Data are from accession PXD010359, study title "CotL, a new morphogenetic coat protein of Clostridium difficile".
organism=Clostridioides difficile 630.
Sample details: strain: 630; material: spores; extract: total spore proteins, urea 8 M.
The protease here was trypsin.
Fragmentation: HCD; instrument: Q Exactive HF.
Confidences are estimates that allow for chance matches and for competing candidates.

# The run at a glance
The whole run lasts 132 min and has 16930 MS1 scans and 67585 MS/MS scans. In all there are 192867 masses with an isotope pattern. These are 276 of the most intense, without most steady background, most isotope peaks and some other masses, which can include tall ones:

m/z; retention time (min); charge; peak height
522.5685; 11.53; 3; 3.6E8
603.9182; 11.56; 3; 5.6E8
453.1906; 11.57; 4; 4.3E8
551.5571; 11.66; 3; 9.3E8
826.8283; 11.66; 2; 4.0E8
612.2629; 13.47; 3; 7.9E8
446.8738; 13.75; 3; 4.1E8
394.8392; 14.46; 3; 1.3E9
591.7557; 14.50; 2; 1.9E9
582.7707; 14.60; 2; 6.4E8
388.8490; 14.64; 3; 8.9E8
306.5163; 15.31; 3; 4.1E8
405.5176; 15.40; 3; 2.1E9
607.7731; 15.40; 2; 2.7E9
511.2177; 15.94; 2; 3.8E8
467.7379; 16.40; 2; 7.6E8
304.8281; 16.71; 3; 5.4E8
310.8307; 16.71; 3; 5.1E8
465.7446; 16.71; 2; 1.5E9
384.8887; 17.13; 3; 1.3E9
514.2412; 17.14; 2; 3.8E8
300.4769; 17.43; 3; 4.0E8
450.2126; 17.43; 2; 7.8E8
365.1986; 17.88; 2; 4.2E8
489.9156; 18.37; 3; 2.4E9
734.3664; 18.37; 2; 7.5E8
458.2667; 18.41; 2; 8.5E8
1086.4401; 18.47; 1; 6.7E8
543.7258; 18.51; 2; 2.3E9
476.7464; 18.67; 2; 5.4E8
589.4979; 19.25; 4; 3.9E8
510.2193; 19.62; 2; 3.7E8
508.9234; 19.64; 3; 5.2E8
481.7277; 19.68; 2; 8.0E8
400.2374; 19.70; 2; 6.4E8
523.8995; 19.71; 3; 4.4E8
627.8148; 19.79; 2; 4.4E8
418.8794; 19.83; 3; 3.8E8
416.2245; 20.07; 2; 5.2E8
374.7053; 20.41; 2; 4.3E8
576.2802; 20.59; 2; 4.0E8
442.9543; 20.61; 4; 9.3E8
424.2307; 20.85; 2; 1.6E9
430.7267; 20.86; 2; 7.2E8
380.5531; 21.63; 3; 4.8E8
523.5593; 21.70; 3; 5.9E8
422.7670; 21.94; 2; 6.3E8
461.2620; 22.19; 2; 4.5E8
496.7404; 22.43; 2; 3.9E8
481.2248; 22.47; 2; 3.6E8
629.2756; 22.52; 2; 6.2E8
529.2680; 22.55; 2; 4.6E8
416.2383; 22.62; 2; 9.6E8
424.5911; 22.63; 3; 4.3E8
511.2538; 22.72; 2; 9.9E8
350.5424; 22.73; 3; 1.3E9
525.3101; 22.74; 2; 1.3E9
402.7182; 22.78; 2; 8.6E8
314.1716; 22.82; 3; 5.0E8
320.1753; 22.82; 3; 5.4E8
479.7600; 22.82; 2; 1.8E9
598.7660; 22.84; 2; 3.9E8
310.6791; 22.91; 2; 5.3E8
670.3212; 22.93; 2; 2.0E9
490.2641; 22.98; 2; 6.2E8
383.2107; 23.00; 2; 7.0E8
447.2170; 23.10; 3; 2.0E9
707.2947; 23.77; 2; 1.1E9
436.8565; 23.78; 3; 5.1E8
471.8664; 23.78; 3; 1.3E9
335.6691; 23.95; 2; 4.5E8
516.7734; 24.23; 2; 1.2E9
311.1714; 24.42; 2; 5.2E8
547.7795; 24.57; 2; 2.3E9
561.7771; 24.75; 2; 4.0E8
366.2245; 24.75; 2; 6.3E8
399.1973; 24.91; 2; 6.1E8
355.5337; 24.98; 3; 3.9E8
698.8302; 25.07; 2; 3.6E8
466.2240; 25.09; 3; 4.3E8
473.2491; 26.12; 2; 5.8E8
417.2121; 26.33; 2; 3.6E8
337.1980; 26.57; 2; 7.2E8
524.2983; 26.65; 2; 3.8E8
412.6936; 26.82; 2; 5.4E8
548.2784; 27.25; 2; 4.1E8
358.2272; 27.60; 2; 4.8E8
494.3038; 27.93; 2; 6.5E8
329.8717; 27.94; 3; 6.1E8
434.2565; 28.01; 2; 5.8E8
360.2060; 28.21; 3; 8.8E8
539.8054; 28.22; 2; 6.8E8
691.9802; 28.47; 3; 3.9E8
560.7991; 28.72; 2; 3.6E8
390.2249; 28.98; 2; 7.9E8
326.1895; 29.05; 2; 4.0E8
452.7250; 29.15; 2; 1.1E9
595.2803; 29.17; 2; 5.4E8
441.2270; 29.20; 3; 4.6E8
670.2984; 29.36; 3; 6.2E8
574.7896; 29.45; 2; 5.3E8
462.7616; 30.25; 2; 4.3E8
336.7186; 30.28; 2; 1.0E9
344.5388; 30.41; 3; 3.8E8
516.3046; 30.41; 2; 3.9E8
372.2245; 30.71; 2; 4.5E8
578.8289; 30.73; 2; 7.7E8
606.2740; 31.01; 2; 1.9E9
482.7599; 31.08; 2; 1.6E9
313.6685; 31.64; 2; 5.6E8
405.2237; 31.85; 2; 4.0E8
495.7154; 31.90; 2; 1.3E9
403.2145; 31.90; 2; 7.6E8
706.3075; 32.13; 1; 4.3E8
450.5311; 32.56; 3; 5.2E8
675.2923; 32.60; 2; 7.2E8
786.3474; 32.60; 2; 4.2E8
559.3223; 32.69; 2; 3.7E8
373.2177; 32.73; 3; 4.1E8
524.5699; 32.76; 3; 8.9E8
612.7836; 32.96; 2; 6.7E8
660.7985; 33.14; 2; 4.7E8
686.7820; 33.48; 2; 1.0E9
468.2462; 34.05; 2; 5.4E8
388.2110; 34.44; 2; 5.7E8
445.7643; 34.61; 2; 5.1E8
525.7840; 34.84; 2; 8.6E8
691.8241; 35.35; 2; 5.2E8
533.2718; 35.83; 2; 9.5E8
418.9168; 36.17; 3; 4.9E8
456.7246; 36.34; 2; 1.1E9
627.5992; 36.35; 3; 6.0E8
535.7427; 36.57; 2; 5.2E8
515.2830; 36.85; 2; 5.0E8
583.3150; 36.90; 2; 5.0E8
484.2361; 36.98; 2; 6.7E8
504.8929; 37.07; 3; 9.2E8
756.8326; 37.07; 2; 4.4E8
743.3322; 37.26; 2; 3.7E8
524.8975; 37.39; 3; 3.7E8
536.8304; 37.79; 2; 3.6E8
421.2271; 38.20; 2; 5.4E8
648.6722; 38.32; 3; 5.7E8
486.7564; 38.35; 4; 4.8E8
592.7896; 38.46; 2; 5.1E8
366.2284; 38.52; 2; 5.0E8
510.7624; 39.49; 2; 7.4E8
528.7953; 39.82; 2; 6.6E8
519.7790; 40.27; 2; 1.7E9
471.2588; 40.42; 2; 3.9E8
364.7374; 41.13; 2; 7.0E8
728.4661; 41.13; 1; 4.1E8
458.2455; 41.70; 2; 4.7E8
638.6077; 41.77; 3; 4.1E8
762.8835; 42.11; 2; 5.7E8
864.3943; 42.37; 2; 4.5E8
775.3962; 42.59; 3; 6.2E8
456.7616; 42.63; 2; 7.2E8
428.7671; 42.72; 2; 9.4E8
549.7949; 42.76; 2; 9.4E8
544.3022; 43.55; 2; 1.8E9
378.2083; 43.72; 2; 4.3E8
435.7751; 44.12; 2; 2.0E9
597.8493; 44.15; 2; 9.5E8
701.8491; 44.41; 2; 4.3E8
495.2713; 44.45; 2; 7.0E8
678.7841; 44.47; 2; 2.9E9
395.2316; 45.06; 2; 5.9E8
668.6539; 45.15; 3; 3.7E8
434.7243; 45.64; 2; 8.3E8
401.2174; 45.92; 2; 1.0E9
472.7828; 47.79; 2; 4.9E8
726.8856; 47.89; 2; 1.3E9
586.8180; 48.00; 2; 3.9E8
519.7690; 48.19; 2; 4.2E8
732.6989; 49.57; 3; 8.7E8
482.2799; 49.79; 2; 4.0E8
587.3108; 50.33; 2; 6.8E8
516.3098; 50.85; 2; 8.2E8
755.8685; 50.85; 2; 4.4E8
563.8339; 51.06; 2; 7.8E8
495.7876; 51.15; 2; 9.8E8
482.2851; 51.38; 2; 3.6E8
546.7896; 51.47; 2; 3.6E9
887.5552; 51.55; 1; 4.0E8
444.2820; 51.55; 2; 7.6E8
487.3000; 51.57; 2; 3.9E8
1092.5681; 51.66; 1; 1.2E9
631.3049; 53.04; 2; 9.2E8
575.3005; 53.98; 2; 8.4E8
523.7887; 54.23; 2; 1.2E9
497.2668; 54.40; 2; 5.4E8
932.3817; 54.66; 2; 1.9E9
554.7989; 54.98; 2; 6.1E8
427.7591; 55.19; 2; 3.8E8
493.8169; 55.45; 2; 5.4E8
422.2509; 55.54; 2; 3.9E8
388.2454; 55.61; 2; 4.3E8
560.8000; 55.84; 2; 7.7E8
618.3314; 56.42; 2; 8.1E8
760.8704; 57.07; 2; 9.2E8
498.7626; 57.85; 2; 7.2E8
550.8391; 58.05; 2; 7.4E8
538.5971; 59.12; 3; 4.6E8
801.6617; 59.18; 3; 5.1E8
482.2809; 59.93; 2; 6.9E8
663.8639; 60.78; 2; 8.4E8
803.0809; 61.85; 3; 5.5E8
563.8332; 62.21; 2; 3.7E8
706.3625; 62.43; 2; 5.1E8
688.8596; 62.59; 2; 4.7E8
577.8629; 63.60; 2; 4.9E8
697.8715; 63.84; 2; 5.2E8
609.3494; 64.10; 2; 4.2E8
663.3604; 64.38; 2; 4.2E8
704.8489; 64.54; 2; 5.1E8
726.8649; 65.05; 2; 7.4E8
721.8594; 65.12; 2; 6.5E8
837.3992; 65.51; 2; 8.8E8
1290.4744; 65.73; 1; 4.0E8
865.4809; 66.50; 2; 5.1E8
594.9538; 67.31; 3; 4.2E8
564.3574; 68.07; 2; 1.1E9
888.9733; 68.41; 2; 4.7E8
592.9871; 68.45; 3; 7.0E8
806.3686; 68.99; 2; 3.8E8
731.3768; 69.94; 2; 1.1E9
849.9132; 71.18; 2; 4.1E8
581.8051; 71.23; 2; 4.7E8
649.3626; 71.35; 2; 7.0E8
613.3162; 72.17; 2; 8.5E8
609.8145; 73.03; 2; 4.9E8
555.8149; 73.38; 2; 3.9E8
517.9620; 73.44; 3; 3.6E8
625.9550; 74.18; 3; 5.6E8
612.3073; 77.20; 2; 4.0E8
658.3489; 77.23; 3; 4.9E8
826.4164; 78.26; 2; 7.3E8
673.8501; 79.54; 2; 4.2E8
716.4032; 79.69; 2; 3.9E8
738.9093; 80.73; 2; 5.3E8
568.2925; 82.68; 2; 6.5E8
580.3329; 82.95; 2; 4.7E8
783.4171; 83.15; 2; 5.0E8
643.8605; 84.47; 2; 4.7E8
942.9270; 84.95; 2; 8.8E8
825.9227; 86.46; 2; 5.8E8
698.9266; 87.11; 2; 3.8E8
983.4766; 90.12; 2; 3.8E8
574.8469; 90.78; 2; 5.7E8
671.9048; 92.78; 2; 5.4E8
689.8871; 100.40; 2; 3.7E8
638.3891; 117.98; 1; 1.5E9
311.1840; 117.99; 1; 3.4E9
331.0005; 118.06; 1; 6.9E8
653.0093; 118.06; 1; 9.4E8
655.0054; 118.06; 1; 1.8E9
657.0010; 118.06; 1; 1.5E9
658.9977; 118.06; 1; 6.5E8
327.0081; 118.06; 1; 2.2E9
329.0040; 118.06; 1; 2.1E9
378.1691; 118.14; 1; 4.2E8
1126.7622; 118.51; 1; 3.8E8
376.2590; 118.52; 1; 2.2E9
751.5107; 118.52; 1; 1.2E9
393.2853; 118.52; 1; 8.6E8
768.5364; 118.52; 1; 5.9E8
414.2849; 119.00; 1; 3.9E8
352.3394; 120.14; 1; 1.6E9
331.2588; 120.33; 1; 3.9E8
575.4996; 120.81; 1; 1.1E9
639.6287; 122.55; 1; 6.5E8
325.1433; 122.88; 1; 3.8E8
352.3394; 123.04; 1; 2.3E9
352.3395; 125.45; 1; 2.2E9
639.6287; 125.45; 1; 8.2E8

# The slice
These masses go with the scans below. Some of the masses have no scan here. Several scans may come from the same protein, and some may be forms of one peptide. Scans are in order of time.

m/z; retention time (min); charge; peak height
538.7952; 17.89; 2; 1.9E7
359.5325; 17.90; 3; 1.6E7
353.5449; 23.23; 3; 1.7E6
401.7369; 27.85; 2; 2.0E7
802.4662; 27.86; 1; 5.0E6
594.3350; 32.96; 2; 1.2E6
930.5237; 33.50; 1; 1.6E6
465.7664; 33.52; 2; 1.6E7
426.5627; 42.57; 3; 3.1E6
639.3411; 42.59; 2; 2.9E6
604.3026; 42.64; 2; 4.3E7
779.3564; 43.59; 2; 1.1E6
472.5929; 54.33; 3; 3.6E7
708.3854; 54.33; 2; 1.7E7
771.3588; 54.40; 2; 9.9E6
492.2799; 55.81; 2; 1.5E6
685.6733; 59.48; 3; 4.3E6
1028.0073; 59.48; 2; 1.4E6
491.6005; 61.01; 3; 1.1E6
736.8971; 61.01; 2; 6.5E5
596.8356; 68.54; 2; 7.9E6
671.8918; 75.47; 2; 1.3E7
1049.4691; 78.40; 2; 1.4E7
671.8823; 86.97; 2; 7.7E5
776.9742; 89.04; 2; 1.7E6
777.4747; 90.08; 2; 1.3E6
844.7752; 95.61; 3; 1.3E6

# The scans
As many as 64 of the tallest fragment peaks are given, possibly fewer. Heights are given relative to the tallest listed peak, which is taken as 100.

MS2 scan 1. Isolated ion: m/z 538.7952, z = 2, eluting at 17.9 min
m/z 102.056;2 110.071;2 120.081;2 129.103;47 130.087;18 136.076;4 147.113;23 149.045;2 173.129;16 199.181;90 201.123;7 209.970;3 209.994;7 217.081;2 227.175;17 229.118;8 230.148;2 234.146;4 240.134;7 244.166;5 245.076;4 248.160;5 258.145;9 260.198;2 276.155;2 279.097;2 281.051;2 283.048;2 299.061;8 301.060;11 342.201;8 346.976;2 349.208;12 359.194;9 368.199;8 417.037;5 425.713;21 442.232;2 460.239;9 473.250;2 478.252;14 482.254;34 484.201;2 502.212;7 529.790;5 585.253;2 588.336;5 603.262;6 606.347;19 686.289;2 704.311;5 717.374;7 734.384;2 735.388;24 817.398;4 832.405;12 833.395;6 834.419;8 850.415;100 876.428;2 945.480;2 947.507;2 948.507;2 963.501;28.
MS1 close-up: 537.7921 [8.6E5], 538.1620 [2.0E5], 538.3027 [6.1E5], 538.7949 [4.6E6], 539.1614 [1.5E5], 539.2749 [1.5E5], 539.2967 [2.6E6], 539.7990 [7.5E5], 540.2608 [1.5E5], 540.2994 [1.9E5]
Proposed peptide: LLDEKETTK (99%)
Source protein: Peptidase, M16 family (CD630_26610, Q182Z5)
Labelled peaks: 850.415: y7, 199.181: a2, 129.103: y1-H2O, 482.254: y8++, 963.501: y8, 735.388: y6, 147.113: y1, 425.713: y7++, 606.347: y5, 130.087: y1-NH3, 227.175: b2, 478.252: y4, 349.208: y3, 832.405: y7-H2O, 460.239: y4-H2O, 359.194: y6-H2O++, 258.145: internal-EK, 368.199: y6++, 342.201: b3, 229.118: internal-LD, 717.374: y6-H2O, 240.134: internal-EK-H2O, 502.212: internal-DEKE, 201.123: internal-LD-CO, 833.395: y7-NH3, 529.790: precursor-H2O++, 248.160: y2, 588.336: y5-H2O, 245.076: internal-DE, 102.056: Imm-E, 217.081: internal-DE-CO, 473.250: y8-H2O++, 230.148: y2-H2O

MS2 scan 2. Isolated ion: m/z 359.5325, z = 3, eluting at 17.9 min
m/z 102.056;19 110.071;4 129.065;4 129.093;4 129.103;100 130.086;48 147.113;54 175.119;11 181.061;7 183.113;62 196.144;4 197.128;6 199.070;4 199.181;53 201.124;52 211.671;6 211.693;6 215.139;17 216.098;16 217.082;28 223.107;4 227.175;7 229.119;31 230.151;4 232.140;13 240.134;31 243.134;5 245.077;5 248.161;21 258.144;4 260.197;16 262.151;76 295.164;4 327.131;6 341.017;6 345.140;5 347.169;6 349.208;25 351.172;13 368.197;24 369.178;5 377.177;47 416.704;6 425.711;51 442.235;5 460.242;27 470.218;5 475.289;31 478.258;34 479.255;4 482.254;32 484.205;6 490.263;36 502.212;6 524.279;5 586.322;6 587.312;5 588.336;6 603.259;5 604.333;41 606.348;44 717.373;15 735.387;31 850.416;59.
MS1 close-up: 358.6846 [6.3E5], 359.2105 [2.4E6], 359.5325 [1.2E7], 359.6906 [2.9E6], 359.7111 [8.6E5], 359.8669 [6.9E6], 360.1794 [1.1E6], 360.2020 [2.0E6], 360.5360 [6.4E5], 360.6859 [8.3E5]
Same neutral mass as scan 1, in a different charge state and at about the same time. Shared peaks include that scan's y2, y3, y5, y6, y6++, y7, y7++ and y8++.
Proposed peptide: LLDEKETTK (99%)
Source protein: Peptidase, M16 family (CD630_26610, Q182Z5)
Labelled peaks: 129.103: y1-H2O, 850.416: y7, 147.113: y1, 199.181: a2, 201.124: internal-LD-CO, 425.711: y7++, 130.086: y1-NH3, 606.348: y5, 482.254: y8++, 229.119: internal-LD, 735.387: y6, 240.134: internal-EK-H2O, 217.082: internal-DE-CO, 460.242: y4-H2O, 349.208: y3, 368.197: y6++, 248.161: y2, 102.056: Imm-E, 717.373: y6-H2O, 227.175: b2, 588.336: y5-H2O, 416.704: y7-H2O++, 502.212: internal-DEKE, 245.077: internal-DE, 258.144: internal-EK, 295.164: y5-NH3++, 230.151: y2-H2O

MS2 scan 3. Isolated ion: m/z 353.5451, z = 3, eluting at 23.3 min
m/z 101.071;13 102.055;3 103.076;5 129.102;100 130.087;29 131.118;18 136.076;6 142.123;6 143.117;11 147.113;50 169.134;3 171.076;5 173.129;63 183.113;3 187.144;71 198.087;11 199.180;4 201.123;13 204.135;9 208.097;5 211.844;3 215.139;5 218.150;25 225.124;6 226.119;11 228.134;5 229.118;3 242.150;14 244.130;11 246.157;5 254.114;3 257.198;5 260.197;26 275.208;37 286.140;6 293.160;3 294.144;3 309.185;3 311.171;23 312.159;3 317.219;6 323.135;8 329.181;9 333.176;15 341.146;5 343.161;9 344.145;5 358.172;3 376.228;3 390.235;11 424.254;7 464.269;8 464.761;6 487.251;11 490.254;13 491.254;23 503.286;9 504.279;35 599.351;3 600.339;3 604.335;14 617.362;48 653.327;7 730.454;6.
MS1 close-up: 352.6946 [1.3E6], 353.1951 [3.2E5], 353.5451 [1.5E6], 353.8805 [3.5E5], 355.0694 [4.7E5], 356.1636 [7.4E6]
Proposed peptide: IQSIINDKK (99%)
Source protein: Peptidase, M16 family (CD630_26610, Q182Z5)
Labelled peaks: 129.102: y1-H2O, 147.113: y1, 617.362: y5, 275.208: y2, 504.279: y4, 130.087: y1-NH3, 311.171: b3-H2O, 242.150: b2, 101.071: Imm-Q, 390.235: y3, 487.251: y4-NH3, 244.130: y4-NH3++, 343.161: internal-IND, 329.181: b3, 464.269: y8-H2O++, 424.254: b4-H2O, 730.454: y6, 464.761: y8-NH3++, 225.124: b2-NH3, 257.198: y2-H2O, 309.185: y5++, 358.172: internal-NDK, 600.339: y5-NH3, 312.159: b3-NH3, 599.351: y5-H2O

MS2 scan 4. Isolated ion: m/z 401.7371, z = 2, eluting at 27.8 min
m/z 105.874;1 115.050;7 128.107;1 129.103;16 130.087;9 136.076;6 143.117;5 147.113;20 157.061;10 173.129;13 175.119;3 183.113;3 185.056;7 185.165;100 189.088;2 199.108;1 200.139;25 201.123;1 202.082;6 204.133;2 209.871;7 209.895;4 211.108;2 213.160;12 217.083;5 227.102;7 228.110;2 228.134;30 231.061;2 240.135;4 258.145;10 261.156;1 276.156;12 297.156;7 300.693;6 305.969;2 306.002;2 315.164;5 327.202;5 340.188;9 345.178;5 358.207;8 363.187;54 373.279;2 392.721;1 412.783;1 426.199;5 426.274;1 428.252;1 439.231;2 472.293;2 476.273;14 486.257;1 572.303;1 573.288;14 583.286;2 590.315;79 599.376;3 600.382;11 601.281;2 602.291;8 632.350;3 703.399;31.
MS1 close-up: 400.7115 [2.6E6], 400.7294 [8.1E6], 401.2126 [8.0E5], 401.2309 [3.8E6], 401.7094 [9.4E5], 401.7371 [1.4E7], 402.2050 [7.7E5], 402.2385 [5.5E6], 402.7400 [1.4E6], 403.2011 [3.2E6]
Proposed peptide: VINISEK (99%)
Source protein: Peptidase, M16 family (CD630_26610, Q182Z5)
Labelled peaks: 185.165: a2, 590.315: y5, 363.187: y3, 703.399: y6, 228.134: internal-IN, 200.139: internal-IN-CO, 147.113: y1, 129.103: y1-H2O, 476.273: y4, 573.288: y5-NH3, 173.129: internal-IS-CO, 276.156: y2, 213.160: b2, 258.145: y2-H2O, 130.087: y1-NH3, 297.156: internal-NIS-H2O, 217.083: internal-SE, 345.178: y3-H2O, 327.202: b3, 315.164: internal-NIS, 183.113: internal-IS-H2O, 189.088: internal-SE-CO, 201.123: internal-IS, 572.303: y5-H2O, 428.252: internal-INIS

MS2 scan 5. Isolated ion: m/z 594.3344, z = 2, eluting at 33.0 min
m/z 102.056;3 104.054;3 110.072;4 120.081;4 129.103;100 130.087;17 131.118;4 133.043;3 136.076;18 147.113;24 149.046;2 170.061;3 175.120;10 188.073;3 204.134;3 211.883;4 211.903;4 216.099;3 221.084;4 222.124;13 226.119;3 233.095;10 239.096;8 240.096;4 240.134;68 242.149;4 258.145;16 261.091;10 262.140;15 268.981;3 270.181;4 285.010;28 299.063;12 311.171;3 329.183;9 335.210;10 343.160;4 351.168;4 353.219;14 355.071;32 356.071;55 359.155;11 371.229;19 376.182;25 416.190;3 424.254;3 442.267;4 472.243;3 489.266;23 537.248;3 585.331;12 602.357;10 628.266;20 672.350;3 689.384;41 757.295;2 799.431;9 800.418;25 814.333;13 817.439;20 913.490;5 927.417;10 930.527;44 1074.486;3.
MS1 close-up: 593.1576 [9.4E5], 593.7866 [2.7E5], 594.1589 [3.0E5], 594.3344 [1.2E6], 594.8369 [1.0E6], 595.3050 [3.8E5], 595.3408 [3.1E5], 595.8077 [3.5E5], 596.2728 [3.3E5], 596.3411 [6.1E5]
Proposed peptide: EKIQSIINDK (99%)
Source protein: Peptidase, M16 family (CD630_26610, Q182Z5)
Labelled peaks: 129.103: y1-H2O, 240.134: b2-H2O, 930.527: y8, 689.384: y6, 376.182: y3, 800.418: y7-NH3, 147.113: y1, 489.266: y4, 817.439: y7, 371.229: b3, 130.087: y1-NH3, 258.145: b2, 262.140: y2, 353.219: b3-H2O, 585.331: precursor-H2O++, 359.155: y3-NH3, 602.357: y5, 799.431: y7-H2O, 329.183: internal-IQS, 913.490: y8-NH3, 242.149: internal-IQ, 343.160: internal-IND, 442.267: internal-IQSI, 311.171: internal-IQS-H2O, 672.350: y6-NH3, 472.243: y4-NH3, 102.056: a1, 216.099: internal-QS

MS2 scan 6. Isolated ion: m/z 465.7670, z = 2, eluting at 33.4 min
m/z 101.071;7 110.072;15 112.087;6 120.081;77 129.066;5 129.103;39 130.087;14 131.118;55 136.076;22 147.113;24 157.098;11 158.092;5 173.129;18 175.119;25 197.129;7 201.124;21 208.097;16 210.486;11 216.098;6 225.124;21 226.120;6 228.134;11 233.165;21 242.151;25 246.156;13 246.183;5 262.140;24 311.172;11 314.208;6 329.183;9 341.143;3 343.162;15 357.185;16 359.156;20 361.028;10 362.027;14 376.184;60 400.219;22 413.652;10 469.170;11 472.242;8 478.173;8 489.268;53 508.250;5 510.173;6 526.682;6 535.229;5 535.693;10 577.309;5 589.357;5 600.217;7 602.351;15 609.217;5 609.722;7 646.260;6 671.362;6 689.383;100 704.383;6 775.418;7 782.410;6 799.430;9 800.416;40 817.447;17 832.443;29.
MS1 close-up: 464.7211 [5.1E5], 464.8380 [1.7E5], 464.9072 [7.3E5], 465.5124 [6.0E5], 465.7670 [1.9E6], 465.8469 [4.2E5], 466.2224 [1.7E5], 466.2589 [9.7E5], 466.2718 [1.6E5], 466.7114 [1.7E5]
Compared with scan 3, the neutral mass is about 128.09 Da lighter. Shared peaks include that scan's b2, b3 and y1. Moved by the same mass: that scan's y3 to 262.140 (y2 here), y4 to 376.184 (y3 here), y5 to 489.268 (y4 here), y6 to 602.351 (y5 here).
Proposed peptide: IQSIINDK (99%)
Source protein: Peptidase, M16 family (CD630_26610, Q182Z5)
Labelled peaks: 689.383: y6, 376.184: y3, 489.268: y4, 800.416: y7-NH3, 129.103: y1-H2O, 242.151: b2, 262.140: y2, 147.113: y1, 400.219: y7-H2O++, 201.124: internal-SI, 225.124: b2-NH3, 359.156: y3-NH3, 173.129: internal-SI-CO, 817.447: y7, 602.351: y5, 130.087: y1-NH3, 311.172: b3-H2O, 329.183: b3, 799.430: y7-H2O, 472.242: y4-NH3, 101.071: Imm-Q, 314.208: internal-SII, 216.098: internal-QS
Probably co-isolated: VGADTIEVK (2+), giving 157.098: b2, 228.134: b3, 246.183: y2, 343.162: b4, 589.357: y5, 704.383: y6, 775.418: y7, 832.443: y8

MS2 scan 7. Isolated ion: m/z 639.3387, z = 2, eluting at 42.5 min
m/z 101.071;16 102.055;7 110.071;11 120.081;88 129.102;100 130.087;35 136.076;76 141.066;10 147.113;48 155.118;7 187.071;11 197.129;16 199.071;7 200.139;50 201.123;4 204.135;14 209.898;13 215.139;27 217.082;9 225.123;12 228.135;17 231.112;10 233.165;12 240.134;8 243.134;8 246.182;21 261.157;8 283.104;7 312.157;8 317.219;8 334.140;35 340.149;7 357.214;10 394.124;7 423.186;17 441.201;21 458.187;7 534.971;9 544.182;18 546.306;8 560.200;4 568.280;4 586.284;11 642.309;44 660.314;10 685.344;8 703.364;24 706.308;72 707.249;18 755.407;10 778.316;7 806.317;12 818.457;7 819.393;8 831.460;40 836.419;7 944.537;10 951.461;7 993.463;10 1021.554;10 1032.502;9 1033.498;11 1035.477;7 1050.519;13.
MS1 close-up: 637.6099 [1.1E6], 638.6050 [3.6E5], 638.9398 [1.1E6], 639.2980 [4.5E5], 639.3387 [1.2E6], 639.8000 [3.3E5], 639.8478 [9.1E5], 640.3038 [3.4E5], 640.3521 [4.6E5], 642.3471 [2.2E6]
Proposed peptide: ADFIKNVDEVK (99%)
Source protein: Peptidase, M16 family (CD630_26610, Q182Z5)
Labelled peaks: 129.102: y1-H2O, 120.081: Imm-F, 147.113: y1, 831.460: y7, 334.140: b3, 130.087: y1-NH3, 703.364: y6, 246.182: y2, 187.071: b2, 1033.498: b9 13C, 357.214: y3-H2O, 944.537: y8, 1032.502: b9, 685.344: y6-H2O, 546.306: y9++, 458.187: internal-NVDE, 102.055: Imm-E

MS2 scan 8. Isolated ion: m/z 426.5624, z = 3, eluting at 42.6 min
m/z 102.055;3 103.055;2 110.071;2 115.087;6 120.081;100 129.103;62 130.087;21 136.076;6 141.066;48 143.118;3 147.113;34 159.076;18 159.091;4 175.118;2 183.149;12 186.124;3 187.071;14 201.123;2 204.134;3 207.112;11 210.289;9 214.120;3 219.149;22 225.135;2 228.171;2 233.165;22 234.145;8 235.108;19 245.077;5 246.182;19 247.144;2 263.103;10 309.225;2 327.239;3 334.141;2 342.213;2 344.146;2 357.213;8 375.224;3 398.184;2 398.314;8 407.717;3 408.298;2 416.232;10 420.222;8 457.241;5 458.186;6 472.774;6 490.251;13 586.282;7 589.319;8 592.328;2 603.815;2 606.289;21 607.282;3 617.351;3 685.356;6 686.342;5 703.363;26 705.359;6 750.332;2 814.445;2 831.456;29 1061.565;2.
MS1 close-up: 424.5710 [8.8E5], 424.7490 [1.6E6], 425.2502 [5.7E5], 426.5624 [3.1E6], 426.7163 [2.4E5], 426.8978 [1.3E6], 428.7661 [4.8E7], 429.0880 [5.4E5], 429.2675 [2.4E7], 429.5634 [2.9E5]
The same neutral mass as scan 7, at another charge and at about the same time. Recurring here: scan 7's b2, b3, y1, y2, y6 and y7.
Proposed peptide: ADFIKNVDEVK (99%)
Source protein: Peptidase, M16 family (CD630_26610, Q182Z5)
Labelled peaks: 120.081: Imm-F, 129.103: y1-H2O, 147.113: y1, 831.456: y7, 703.363: y6, 130.087: y1-NH3, 235.108: internal-DF-CO, 246.182: y2, 159.076: a2, 187.071: b2, 490.251: y4, 416.232: y7++, 263.103: internal-DF, 357.213: y3-H2O, 589.319: y5, 685.356: y6-H2O, 472.774: y8++, 458.186: internal-NVDE, 686.342: y6-NH3, 245.077: internal-DE, 457.241: internal-KNVD, 186.124: internal-NV-CO, 375.224: y3, 214.120: internal-NV, 102.055: Imm-E, 407.717: y7-NH3++, 344.146: internal-VDE, 334.141: b3, 228.171: y2-H2O, 342.213: internal-KNV

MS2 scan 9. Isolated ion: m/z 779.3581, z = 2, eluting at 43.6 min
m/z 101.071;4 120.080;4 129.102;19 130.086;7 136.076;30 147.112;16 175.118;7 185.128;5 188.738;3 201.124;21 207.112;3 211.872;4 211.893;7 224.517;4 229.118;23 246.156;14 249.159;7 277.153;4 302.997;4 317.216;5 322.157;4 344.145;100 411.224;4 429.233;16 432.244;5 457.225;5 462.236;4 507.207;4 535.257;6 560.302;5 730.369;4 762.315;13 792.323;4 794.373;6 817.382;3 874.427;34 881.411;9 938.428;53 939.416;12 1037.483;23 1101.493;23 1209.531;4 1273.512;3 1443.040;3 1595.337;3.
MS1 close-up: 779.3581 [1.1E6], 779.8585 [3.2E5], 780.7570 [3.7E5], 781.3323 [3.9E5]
Proposed peptide: LDDLYGSSM(ox)GADAVK (99%)
Source protein: Peptidase, M16 family (CD630_26610, Q182Z5)
Labelled peaks: 344.145: b3, 938.428: y10, 874.427: y10-CH4SO, 136.076: Imm-Y, 229.118: b2, 1101.493: y11, 1037.483: y11-CH4SO, 201.124: a2, 129.102: y1-H2O, 429.233: a4, 147.112: y1, 881.411: y9, 130.086: y1-NH3, 249.159: internal-LY-CO, 794.373: y8, 317.216: y3, 457.225: b4, 560.302: y6, 432.244: y4, 277.153: internal-LY, 507.207: internal-DDLY, 730.369: y8-CH4SO

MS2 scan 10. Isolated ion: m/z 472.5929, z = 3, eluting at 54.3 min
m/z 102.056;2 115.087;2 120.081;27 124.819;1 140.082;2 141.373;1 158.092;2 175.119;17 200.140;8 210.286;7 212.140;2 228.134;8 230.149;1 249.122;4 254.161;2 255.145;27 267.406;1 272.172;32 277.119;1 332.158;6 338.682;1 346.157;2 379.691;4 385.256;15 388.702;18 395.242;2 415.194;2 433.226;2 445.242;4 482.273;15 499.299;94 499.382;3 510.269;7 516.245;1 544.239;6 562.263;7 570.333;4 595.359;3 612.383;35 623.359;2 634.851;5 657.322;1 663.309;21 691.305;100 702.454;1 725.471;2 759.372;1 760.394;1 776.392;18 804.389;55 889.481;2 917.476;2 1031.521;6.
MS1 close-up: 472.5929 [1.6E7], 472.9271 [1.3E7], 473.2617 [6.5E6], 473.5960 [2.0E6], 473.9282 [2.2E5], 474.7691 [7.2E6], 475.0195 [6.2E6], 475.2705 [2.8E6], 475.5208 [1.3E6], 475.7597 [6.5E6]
Proposed peptide: FEREEIINIPR (99%)
Source protein: Peptidase, M16 family (CD630_26610, Q182Z5)
Labelled peaks: 691.305: b5, 499.299: y4, 804.389: b6, 612.383: y5, 272.172: y2, 255.145: y2-NH3, 120.081: Imm-F, 663.309: a5, 776.392: a6, 175.119: y1, 385.256: y3, 482.273: y4-NH3, 200.140: internal-IN-CO, 228.134: internal-IN, 562.263: b4, 544.239: internal-EREE, 1031.521: b8, 634.851: y10++, 570.333: y9++, 249.122: a2, 595.359: y5-NH3, 346.157: b5++, 889.481: a7, 917.476: b7, 415.194: internal-ERE, 725.471: y6, 102.056: Imm-E, 158.092: y1-NH3, 254.161: y2-H2O, 277.119: b2

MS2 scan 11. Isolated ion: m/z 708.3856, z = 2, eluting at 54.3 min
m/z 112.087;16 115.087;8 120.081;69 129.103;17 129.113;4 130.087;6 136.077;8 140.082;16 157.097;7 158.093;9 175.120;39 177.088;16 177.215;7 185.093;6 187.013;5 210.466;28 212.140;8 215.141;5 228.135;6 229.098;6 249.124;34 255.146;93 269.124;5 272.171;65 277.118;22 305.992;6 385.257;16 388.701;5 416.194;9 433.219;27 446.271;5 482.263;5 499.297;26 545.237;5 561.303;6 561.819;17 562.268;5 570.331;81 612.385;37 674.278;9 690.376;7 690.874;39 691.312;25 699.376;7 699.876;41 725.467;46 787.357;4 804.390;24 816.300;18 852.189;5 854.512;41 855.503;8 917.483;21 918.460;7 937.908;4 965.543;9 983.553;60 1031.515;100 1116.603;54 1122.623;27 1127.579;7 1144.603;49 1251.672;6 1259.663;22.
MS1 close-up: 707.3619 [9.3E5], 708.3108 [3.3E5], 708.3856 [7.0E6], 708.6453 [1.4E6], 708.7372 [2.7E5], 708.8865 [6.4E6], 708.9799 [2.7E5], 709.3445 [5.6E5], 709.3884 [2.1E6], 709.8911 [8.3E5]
The same neutral mass as scan 10, in a different charge state and at about the same time. The peaks in common include scan 10's b8, y1, y2, y3, y4, y5, y6 and y9++.
Proposed peptide: FEREEIINIPR (99%)
Source protein: Peptidase, M16 family (CD630_26610, Q182Z5)
Labelled peaks: 1031.515: b8, 255.146: y2-NH3, 570.331: y9++, 120.081: Imm-F, 272.171: y2, 983.553: y8, 1116.603: a9, 1144.603: b9, 725.467: y6, 854.512: y7, 699.876: precursor-NH3++, 175.120: y1, 612.385: y5, 249.124: a2, 433.219: b3, 1122.623: y9-NH3, 499.297: y4, 691.312: b5, 804.390: b6, 277.118: b2, 917.483: b7, 561.819: y9-NH3++, 112.087: Imm-R-NH3, 385.257: y3, 965.543: y8-H2O, 416.194: b3-NH3, 674.278: b5-NH3, 158.093: y1-NH3, 1127.579: b9-NH3, 699.376: precursor-H2O++, 1251.672: y10-NH3, 228.135: internal-IN, 545.237: b4-NH3, 562.268: b4, 129.113: Imm-R, 787.357: b6-NH3

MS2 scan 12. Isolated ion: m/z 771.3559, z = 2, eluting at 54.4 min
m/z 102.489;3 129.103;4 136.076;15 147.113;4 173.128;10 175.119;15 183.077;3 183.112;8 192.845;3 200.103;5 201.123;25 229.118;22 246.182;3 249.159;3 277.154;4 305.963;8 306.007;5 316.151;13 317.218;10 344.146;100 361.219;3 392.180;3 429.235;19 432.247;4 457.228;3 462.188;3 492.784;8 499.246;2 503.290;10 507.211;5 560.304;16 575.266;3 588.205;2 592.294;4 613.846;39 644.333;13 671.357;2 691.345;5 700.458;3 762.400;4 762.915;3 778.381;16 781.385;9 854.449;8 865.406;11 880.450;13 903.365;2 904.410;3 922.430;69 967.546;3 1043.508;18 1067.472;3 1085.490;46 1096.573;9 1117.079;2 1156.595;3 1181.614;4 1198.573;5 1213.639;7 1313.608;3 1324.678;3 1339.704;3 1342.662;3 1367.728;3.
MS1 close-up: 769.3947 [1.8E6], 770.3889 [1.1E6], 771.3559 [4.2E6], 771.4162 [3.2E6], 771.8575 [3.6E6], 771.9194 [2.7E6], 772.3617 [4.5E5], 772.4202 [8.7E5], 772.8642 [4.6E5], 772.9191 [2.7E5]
Relative to scan 9, this peptide measures about 16.00 Da lighter. Recurring here: that scan's b2, b3, b4, y1, y3, y4 and y6. Shifted by that mass: scan 9's y8 to 778.381, y9 to 865.406, y10 to 922.430, y11 to 1085.490.
Proposed peptide: LDDLYGSSMGADAVK (90%)
Source protein: Peptidase, M16 family (CD630_26610, Q182Z5)
Labelled peaks: 344.146: b3, 922.430: y10, 1085.490: y11, 201.123: a2, 229.118: b2, 560.304: y6, 778.381: y8, 136.076: Imm-Y, 316.151: a3, 865.406: y9, 503.290: y5, 317.218: y3, 691.345: y7, 1198.573: y12, 507.211: internal-DDLY, 277.154: internal-LY, 432.247: y4, 147.113: y1, 129.103: y1-H2O, 392.180: internal-DLY, 246.182: y2, 904.410: y10-H2O, 457.228: b4, 1313.608: y13, 249.159: internal-LY-CO, 1067.472: y11-H2O
Probably co-isolated: SIDIELARPGESVR (2+), giving 175.119: y1, 361.219: y3, 429.235: b4, 644.333: y6, 671.357: b6, 1181.614: b11

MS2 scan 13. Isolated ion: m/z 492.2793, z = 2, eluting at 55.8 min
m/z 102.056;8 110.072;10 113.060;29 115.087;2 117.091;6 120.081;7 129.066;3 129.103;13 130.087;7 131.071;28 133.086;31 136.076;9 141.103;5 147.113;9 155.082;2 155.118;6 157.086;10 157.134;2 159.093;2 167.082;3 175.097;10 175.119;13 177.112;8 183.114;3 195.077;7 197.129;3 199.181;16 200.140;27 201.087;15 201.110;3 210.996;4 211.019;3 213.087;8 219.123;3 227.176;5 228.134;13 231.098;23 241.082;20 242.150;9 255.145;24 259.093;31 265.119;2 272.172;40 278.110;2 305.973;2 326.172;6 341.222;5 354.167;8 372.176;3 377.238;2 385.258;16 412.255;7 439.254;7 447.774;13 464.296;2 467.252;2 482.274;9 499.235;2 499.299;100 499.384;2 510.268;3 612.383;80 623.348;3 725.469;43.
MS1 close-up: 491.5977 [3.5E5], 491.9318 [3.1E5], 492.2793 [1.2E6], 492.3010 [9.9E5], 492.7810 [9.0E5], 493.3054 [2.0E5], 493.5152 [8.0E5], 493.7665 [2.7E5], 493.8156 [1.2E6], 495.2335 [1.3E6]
Compared with scan 11, the neutral mass is about 432.21 Da lighter. Recurring here: that scan's y1, y2, y3, y4, y5 and y6. Shifted by that mass: scan 11's b5 to 259.093 (b2 here), b6 to 372.176 (b3 here).
Proposed peptide: EEIINIPR (99%)
Source protein: Peptidase, M16 family (CD630_26610, Q182Z5)
Labelled peaks: 499.299: y4, 612.383: y5, 725.469: y6, 272.172: y2, 259.093: b2, 200.140: internal-IN-CO, 255.145: y2-NH3, 231.098: a2, 241.082: b2-H2O, 385.258: y3, 199.181: internal-II-CO, 228.134: internal-IN, 175.119: y1, 482.274: y4-NH3, 354.167: b3-H2O, 102.056: a1, 227.176: internal-II, 341.222: internal-IIN, 372.176: b3, 467.252: b4-H2O

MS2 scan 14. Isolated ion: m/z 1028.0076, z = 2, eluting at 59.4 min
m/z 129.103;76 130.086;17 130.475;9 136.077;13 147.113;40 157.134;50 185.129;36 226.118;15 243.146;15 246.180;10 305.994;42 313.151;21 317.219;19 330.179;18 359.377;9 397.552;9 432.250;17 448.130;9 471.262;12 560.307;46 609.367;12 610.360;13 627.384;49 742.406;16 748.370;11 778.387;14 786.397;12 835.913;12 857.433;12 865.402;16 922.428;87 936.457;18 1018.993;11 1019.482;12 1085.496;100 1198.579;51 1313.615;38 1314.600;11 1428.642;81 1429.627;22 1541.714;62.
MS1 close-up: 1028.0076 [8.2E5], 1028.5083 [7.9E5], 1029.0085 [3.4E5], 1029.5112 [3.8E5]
Relative to scan 12, this peptide measures about 513.30 Da heavier. The peaks in common include scan 12's y4, y6, y8, y9, y10, y11, y12 and y13. Shifted by that mass: that scan's b2 to 742.406 (b7 here), b3 to 857.433 (b8 here).
Proposed peptide: AISNKLDDLYGSSMGADAVK (99%)
Source protein: Peptidase, M16 family (CD630_26610, Q182Z5)
Labelled peaks: 1085.496: y11, 922.428: y10, 1428.642: y14, 129.103: y1-H2O, 1541.714: y15, 1198.579: y12, 157.134: a2, 627.384: b6, 560.307: y6, 147.113: y1, 1313.615: y13, 185.129: b2, 317.219: y3, 330.179: internal-SNK, 130.086: y1-NH3, 432.250: y4, 865.402: y9, 742.406: b7, 243.146: internal-NK, 778.387: y8, 136.077: Imm-Y, 610.360: b6-NH3, 857.433: b8, 1019.482: precursor-NH3++, 609.367: b6-H2O, 1018.993: precursor-H2O++, 748.370: b14++, 246.180: y2

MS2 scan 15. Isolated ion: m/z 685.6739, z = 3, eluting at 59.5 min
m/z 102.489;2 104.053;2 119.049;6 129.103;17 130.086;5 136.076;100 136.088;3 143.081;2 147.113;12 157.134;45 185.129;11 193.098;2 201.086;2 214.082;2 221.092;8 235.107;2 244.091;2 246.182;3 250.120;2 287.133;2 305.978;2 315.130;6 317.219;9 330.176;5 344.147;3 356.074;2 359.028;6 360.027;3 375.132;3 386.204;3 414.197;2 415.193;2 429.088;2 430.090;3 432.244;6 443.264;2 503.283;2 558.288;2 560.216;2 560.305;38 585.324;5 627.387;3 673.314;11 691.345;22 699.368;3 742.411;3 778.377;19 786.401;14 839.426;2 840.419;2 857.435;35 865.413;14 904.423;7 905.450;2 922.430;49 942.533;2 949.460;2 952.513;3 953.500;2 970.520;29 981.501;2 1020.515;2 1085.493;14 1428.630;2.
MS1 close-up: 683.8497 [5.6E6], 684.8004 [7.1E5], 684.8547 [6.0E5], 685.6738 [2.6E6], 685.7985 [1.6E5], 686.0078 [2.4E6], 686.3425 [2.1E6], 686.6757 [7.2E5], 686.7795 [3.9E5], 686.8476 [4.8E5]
Same neutral mass as scan 14, in a different charge state and at about the same time. Recurring here: scan 14's y3, y4, y6, y8, y9, y10, y11 and y14.
Proposed peptide: AISNKLDDLYGSSMGADAVK (99%)
Source protein: Peptidase, M16 family (CD630_26610, Q182Z5)
Labelled peaks: 136.076: Imm-Y, 922.430: y10, 157.134: a2, 560.305: y6, 857.435: b8, 970.520: b9, 691.345: y7, 778.377: y8, 129.103: y1-H2O, 1085.493: y11, 865.413: y9, 147.113: y1, 185.129: b2, 317.219: y3, 221.092: internal-YG, 904.423: y10-H2O, 432.244: y4, 315.130: internal-GADA, 130.086: y1-NH3, 330.176: internal-SNK, 344.147: internal-LDD, 246.182: y2, 627.387: b6, 386.204: b4, 742.411: b7, 952.513: b9-H2O, 375.132: internal-MGAD, 443.264: internal-ISNK, 104.053: Imm-M, 503.283: y5, 244.091: internal-GAD, 839.426: b8-H2O, 953.500: b9-NH3, 1428.630: y14, 193.098: internal-YG-CO, 558.288: b10-H2O++

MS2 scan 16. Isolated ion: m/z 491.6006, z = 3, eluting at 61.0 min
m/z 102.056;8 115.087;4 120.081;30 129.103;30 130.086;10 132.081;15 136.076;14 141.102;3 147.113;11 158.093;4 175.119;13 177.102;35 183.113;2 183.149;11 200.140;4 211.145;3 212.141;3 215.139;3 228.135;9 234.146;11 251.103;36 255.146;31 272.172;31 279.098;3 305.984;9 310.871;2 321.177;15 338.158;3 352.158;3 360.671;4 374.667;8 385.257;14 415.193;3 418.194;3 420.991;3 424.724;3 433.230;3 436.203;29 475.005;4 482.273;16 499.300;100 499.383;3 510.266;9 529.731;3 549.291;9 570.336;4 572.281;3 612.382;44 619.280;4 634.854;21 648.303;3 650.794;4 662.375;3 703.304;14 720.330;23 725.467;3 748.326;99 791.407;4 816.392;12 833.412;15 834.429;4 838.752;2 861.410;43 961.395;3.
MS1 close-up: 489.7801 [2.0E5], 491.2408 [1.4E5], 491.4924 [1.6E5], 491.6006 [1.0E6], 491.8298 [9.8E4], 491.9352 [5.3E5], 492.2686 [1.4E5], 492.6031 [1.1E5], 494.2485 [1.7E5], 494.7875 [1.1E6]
Compared with scan 10, this peptide measures about 57.02 Da heavier. Shared peaks include that scan's y1, y2, y3, y4, y5, y6, y9++ and y10++. Moved by the same mass, divided by the ion's charge: scan 10's b4 to 619.280, b5 to 748.326, b5++ to 374.667, b6 to 861.410.
Proposed peptide: (cam)-FEREEIINIPR (85%); something unlisted (15%)
Source protein: Peptidase, M16 family (CD630_26610, Q182Z5)
Labelled peaks: 499.300: y4, 748.326: b5, 612.382: y5, 861.410: b6, 177.102: a1, 272.172: y2, 255.146: y2-NH3, 120.081: Imm-F, 720.330: a5, 634.854: y10++, 482.273: y4-NH3, 833.412: a6, 385.257: y3, 175.119: y1, 183.149: internal-IP-CO, 228.135: internal-IN, 102.056: Imm-E, 374.667: b5++, 619.280: b4, 158.093: y1-NH3, 570.336: y9++, 200.140: internal-IN-CO, 211.145: internal-IP, 415.193: internal-ERE, 725.467: y6

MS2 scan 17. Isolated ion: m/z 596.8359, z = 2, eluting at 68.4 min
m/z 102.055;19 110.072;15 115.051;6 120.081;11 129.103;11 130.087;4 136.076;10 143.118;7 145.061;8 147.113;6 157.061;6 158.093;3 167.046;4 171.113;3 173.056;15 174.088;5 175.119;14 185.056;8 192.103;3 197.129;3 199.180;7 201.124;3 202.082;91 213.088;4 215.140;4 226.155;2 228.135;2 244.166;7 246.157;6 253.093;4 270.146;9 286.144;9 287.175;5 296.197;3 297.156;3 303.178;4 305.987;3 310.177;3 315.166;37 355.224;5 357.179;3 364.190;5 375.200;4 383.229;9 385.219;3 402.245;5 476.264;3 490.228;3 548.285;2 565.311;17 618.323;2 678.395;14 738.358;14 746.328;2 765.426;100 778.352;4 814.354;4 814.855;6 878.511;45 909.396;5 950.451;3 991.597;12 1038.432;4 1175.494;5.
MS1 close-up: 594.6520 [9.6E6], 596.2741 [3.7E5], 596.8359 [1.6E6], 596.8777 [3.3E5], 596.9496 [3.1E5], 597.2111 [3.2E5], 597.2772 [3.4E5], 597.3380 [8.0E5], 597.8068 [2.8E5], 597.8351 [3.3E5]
Proposed peptide: SNLISLYVQR (99%)
Source protein: Peptidase, M16 family (CD630_26610, Q182Z5)
Labelled peaks: 765.426: y6, 202.082: b2, 878.511: y7, 315.166: b3, 565.311: y4, 678.395: y5, 175.119: y1, 991.597: y8, 136.076: Imm-Y, 185.056: b2-NH3, 402.245: y3, 364.190: internal-SLY, 174.088: a2, 287.175: a3, 303.178: y2, 201.124: internal-IS, 158.093: y1-NH3, 385.219: y3-NH3, 297.156: b3-H2O, 228.135: internal-NL, 548.285: y4-NH3

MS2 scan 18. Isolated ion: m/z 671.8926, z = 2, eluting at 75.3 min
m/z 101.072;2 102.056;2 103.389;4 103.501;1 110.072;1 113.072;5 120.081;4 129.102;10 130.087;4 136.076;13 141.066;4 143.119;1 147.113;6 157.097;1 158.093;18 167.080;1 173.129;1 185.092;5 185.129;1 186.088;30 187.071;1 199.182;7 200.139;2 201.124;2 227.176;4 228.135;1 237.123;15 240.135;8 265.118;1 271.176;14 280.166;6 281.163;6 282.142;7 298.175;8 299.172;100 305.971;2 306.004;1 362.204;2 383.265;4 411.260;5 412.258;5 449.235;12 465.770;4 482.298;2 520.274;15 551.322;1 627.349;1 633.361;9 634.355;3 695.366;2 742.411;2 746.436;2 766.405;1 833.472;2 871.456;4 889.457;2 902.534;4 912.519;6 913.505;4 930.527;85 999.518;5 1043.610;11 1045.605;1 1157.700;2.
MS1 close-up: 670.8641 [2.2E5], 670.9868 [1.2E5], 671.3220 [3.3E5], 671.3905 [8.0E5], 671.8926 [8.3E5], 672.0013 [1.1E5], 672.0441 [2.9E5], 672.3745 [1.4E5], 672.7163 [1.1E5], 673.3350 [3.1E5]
Proposed peptide: NALIPSIIASGSAK picked at isotope +1 (99%)
Source protein: Peptidase, M16 family (CD630_26610, Q182Z5)
Labelled peaks: 299.172: b3, 930.527: y10, 186.088: b2, 158.093: a2, 520.274: y6, 271.176: a3, 449.235: y5, 1043.610: y11, 129.102: y1-H2O, 633.361: y7, 298.175: internal-IPS, 282.142: b3-NH3, 199.182: internal-LI-CO, 281.163: b3-H2O, 147.113: y1, 912.519: y10-H2O, 280.166: internal-IPS-H2O, 412.258: b4, 411.260: internal-LIPS, 185.092: internal-PS, 227.176: internal-LI, 465.770: y10++, 913.505: y10-NH3, 130.087: y1-NH3, 362.204: y4, 746.436: y8, 833.472: y9, 200.139: y2-H2O, 201.124: y2-NH3, 482.298: internal-PSIIA, 167.080: internal-PS-H2O, 185.129: internal-AL, 157.097: internal-PS-CO

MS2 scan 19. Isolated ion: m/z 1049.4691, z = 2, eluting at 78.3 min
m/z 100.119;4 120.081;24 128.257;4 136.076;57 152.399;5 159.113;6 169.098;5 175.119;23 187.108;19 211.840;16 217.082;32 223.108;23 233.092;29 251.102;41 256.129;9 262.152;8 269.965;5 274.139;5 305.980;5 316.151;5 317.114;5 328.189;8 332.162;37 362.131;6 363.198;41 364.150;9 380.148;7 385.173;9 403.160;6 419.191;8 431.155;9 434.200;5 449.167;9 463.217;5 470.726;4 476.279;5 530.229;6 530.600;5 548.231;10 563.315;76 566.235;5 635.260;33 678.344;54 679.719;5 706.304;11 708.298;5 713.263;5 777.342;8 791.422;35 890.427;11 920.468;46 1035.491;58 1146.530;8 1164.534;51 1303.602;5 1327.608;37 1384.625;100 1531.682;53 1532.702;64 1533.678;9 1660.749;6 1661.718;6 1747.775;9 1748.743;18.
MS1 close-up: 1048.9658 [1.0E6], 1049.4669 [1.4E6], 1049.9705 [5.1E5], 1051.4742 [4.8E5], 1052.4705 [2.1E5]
Proposed peptide: YSVSEFGYEDEIDSITSR picked at isotope +1 (99%)
Source protein: Peptidase, M16 family (CD630_26610, Q182Z5)
Labelled peaks: 1384.625: y12, 563.315: y5, 1035.491: y9, 136.076: Imm-Y, 678.344: y6, 1531.682: y13, 1164.534: y10, 920.468: y8, 363.198: y3, 251.102: b2, 1327.608: y11, 332.162: b3-H2O, 791.422: y7, 217.082: internal-SE, 233.092: b2-H2O, 120.081: Imm-F, 223.108: a2, 175.119: y1, 187.108: internal-SV, 548.231: b5-H2O, 256.129: internal-SVS-H2O, 1747.775: y15, 364.150: internal-SEF, 262.152: y2, 419.191: b4-H2O, 1146.530: y10-H2O, 1660.749: y14, 159.113: internal-SV-CO, 274.139: internal-SVS, 169.098: internal-SV-H2O, 566.235: b5, 476.279: y4, 463.217: internal-VSEF, 316.151: internal-VSE

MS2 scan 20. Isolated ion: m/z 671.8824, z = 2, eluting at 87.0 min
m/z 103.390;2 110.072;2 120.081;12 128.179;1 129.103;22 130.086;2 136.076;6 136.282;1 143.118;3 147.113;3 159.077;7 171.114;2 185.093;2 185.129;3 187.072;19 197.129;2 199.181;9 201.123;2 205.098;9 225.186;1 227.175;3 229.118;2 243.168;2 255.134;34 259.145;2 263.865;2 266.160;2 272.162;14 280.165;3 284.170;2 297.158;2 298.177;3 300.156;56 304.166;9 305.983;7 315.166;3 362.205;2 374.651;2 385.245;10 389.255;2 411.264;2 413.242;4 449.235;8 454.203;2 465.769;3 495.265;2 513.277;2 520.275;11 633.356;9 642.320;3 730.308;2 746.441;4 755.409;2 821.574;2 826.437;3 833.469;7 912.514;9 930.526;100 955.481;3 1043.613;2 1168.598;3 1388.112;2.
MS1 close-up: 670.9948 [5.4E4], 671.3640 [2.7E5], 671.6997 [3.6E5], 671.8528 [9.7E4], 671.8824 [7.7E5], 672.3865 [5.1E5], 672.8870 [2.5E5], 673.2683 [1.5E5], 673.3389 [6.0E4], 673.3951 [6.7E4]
Proposed peptide: N(deam)ALIPSIIASGSAK (98%)
Source protein: Peptidase, M16 family (CD630_26610, Q182Z5)
Labelled peaks: 930.526: y10, 300.156: b3, 129.103: y1-H2O, 187.072: b2, 272.162: a3, 520.275: y6, 385.245: a4, 199.181: internal-LI-CO, 912.514: y10-H2O, 633.356: y7, 449.235: y5, 833.469: y9, 159.077: a2, 413.242: b4, 746.441: y8, 147.113: y1, 280.165: internal-IPS-H2O, 227.175: internal-LI, 465.769: y10++, 185.129: internal-AL, 298.177: internal-IPS, 1043.613: y11, 411.264: internal-LIPS, 201.123: y2-NH3, 362.205: y4, 185.093: internal-PS, 130.086: y1-NH3

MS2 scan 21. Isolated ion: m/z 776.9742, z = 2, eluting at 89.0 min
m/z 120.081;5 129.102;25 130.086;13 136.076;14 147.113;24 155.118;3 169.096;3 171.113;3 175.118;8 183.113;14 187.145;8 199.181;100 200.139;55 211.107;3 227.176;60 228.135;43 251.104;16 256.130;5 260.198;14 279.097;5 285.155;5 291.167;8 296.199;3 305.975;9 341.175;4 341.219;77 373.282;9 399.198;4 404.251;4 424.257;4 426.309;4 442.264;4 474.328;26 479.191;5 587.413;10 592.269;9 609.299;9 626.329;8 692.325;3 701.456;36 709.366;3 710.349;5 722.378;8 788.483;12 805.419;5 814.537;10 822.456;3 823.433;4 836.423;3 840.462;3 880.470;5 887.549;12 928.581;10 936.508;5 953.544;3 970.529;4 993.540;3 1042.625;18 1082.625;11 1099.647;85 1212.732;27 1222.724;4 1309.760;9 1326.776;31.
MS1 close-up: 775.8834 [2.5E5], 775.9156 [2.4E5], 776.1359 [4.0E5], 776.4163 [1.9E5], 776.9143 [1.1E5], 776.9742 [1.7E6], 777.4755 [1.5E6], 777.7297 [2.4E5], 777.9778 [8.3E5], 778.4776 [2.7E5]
Proposed peptide: IINLGNNINLTLIK (99%)
Source protein: Peptidase, M16 family (CD630_26610, Q182Z5)
Labelled peaks: 199.181: a2, 1099.647: y10, 341.219: b3, 227.176: b2, 200.139: internal-IN-CO, 228.135: internal-IN, 701.456: y6, 1326.776: y12, 1212.732: y11, 474.328: y4, 129.102: y1-H2O, 147.113: y1, 1042.625: y9, 260.198: y2, 130.086: y1-NH3, 1082.625: y10-NH3, 587.413: y5, 928.581: y8, 814.537: y7, 1309.760: y12-NH3, 373.282: y3, 722.378: b7-NH3, 285.155: internal-NLG, 399.198: internal-NLGN, 442.264: internal-INLT, 171.113: internal-LG

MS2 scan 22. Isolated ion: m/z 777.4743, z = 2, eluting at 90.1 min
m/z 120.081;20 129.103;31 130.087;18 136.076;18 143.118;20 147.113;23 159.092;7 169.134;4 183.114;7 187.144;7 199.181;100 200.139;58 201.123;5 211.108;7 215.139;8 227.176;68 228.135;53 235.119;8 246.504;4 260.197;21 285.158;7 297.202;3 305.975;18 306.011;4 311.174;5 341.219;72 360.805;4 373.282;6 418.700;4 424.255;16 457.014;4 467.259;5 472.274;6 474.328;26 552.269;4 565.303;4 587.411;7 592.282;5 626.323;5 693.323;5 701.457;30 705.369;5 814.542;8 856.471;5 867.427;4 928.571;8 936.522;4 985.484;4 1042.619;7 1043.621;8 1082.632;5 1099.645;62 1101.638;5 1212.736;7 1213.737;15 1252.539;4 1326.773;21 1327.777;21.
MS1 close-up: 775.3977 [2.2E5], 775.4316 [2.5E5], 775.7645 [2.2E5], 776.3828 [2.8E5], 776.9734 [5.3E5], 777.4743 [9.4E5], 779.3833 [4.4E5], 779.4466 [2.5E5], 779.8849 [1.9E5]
Proposed peptide: IINLGNNINLTLIK picked at isotope +1 (99%)
Source protein: Peptidase, M16 family (CD630_26610, Q182Z5)
Labelled peaks: 199.181: a2, 341.219: b3, 227.176: b2, 1099.645: y10, 200.139: internal-IN-CO, 228.135: internal-IN, 129.103: y1-H2O, 701.457: y6, 474.328: y4, 147.113: y1, 1326.773: y12, 1327.777: y12 13C, 260.197: y2, 130.087: y1-NH3, 1213.737: y11 13C, 215.139: internal-LT, 814.542: y7, 1043.621: y9 13C, 1042.619: y9, 587.411: y5, 1212.736: y11, 187.144: internal-LT-CO, 285.158: internal-NLG, 373.282: y3, 1082.632: y10-NH3

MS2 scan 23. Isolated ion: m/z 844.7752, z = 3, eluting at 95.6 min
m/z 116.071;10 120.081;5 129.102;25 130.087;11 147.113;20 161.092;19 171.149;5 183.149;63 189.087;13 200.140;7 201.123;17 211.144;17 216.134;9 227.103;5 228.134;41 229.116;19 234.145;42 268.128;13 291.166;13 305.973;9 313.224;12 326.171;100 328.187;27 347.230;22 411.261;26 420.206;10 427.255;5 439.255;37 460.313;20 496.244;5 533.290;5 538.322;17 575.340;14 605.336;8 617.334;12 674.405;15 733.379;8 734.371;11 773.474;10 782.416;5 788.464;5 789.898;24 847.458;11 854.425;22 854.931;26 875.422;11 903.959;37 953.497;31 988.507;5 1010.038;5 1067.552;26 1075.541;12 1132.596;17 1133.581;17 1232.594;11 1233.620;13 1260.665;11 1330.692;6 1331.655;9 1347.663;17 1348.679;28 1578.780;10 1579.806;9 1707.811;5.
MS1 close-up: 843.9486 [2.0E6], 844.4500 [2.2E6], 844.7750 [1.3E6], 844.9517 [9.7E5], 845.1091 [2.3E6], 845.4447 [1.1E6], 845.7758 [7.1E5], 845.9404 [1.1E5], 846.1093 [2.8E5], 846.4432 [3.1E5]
Proposed peptide: TSPIDIVVEGNFDEDKVVDIISK (99%)
Source protein: Peptidase, M16 family (CD630_26610, Q182Z5)
Labelled peaks: 326.171: internal-PID, 234.145: y2, 439.255: internal-PIDI, 903.959: y16++, 953.497: y17++, 328.187: internal-DIV, 1067.552: y19++, 854.931: y15++ 13C, 129.102: y1-H2O, 789.898: y14++, 347.230: y3, 854.425: y15++, 147.113: y1, 460.313: y4, 161.092: a2, 538.322: internal-PIDIV, 674.405: y6, 575.340: y5, 268.128: b3-H2O, 189.087: b2, 130.087: y1-NH3, 1260.665: y11, 1578.780: y14, 773.474: y7, 216.134: y2-H2O, 427.255: internal-DIVV, 496.244: b5-H2O, 120.081: Imm-F, 1010.038: y18++
Probably co-isolated: GGLINTGDLIEALESGK (2+), giving 228.134: b3, 291.166: y3, 420.206: y4, 533.290: y5

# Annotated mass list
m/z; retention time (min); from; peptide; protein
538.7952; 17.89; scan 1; LLDEKETTK; Peptidase, M16 family (Q182Z5)
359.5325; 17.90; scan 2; LLDEKETTK; Peptidase, M16 family (Q182Z5)
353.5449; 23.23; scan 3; IQSIINDKK; Peptidase, M16 family (Q182Z5)
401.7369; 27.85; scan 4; VINISEK; Peptidase, M16 family (Q182Z5)
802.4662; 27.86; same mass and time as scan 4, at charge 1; VINISEK; Peptidase, M16 family (Q182Z5)
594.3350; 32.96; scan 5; EKIQSIINDK; Peptidase, M16 family (Q182Z5)
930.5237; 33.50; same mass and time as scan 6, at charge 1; IQSIINDK; Peptidase, M16 family (Q182Z5)
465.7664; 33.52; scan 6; IQSIINDK; Peptidase, M16 family (Q182Z5)
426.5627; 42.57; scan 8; ADFIKNVDEVK; Peptidase, M16 family (Q182Z5)
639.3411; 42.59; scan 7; ADFIKNVDEVK; Peptidase, M16 family (Q182Z5)
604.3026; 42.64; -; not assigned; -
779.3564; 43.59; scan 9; LDDLYGSSM(ox)GADAVK; Peptidase, M16 family (Q182Z5)
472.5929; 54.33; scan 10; FEREEIINIPR; Peptidase, M16 family (Q182Z5)
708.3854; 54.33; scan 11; FEREEIINIPR; Peptidase, M16 family (Q182Z5)
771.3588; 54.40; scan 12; LDDLYGSSMGADAVK; Peptidase, M16 family (Q182Z5)
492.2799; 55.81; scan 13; EEIINIPR; Peptidase, M16 family (Q182Z5)
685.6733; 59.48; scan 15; AISNKLDDLYGSSMGADAVK; Peptidase, M16 family (Q182Z5)
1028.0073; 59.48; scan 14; AISNKLDDLYGSSMGADAVK; Peptidase, M16 family (Q182Z5)
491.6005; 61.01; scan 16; (cam)-FEREEIINIPR; Peptidase, M16 family (Q182Z5)
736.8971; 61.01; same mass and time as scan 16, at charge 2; (cam)-FEREEIINIPR; Peptidase, M16 family (Q182Z5)
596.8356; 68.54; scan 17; SNLISLYVQR; Peptidase, M16 family (Q182Z5)
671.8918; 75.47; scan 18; NALIPSIIASGSAK picked at isotope +1; Peptidase, M16 family (Q182Z5)
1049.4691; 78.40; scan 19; YSVSEFGYEDEIDSITSR picked at isotope +1; Peptidase, M16 family (Q182Z5)
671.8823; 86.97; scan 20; N(deam)ALIPSIIASGSAK; Peptidase, M16 family (Q182Z5)
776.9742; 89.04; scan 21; IINLGNNINLTLIK; Peptidase, M16 family (Q182Z5)
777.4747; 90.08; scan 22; IINLGNNINLTLIK picked at isotope +1; Peptidase, M16 family (Q182Z5)
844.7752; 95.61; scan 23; TSPIDIVVEGNFDEDKVVDIISK; Peptidase, M16 family (Q182Z5)

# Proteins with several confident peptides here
- Scans 1, 2, 3, 4, 5, 6, 7, 8, 9, 10, 11, 12, 13, 14, 15, 16, 17, 18, 19, 20, 21, 22 and 23: 15 peptides of Peptidase, M16 family (CD630_26610, Q182Z5). These scans cover residues 7-20, 26-58, 64-83, 94-100, 142-152, 169-186, 198-220 and 224-245 of its 421 residues.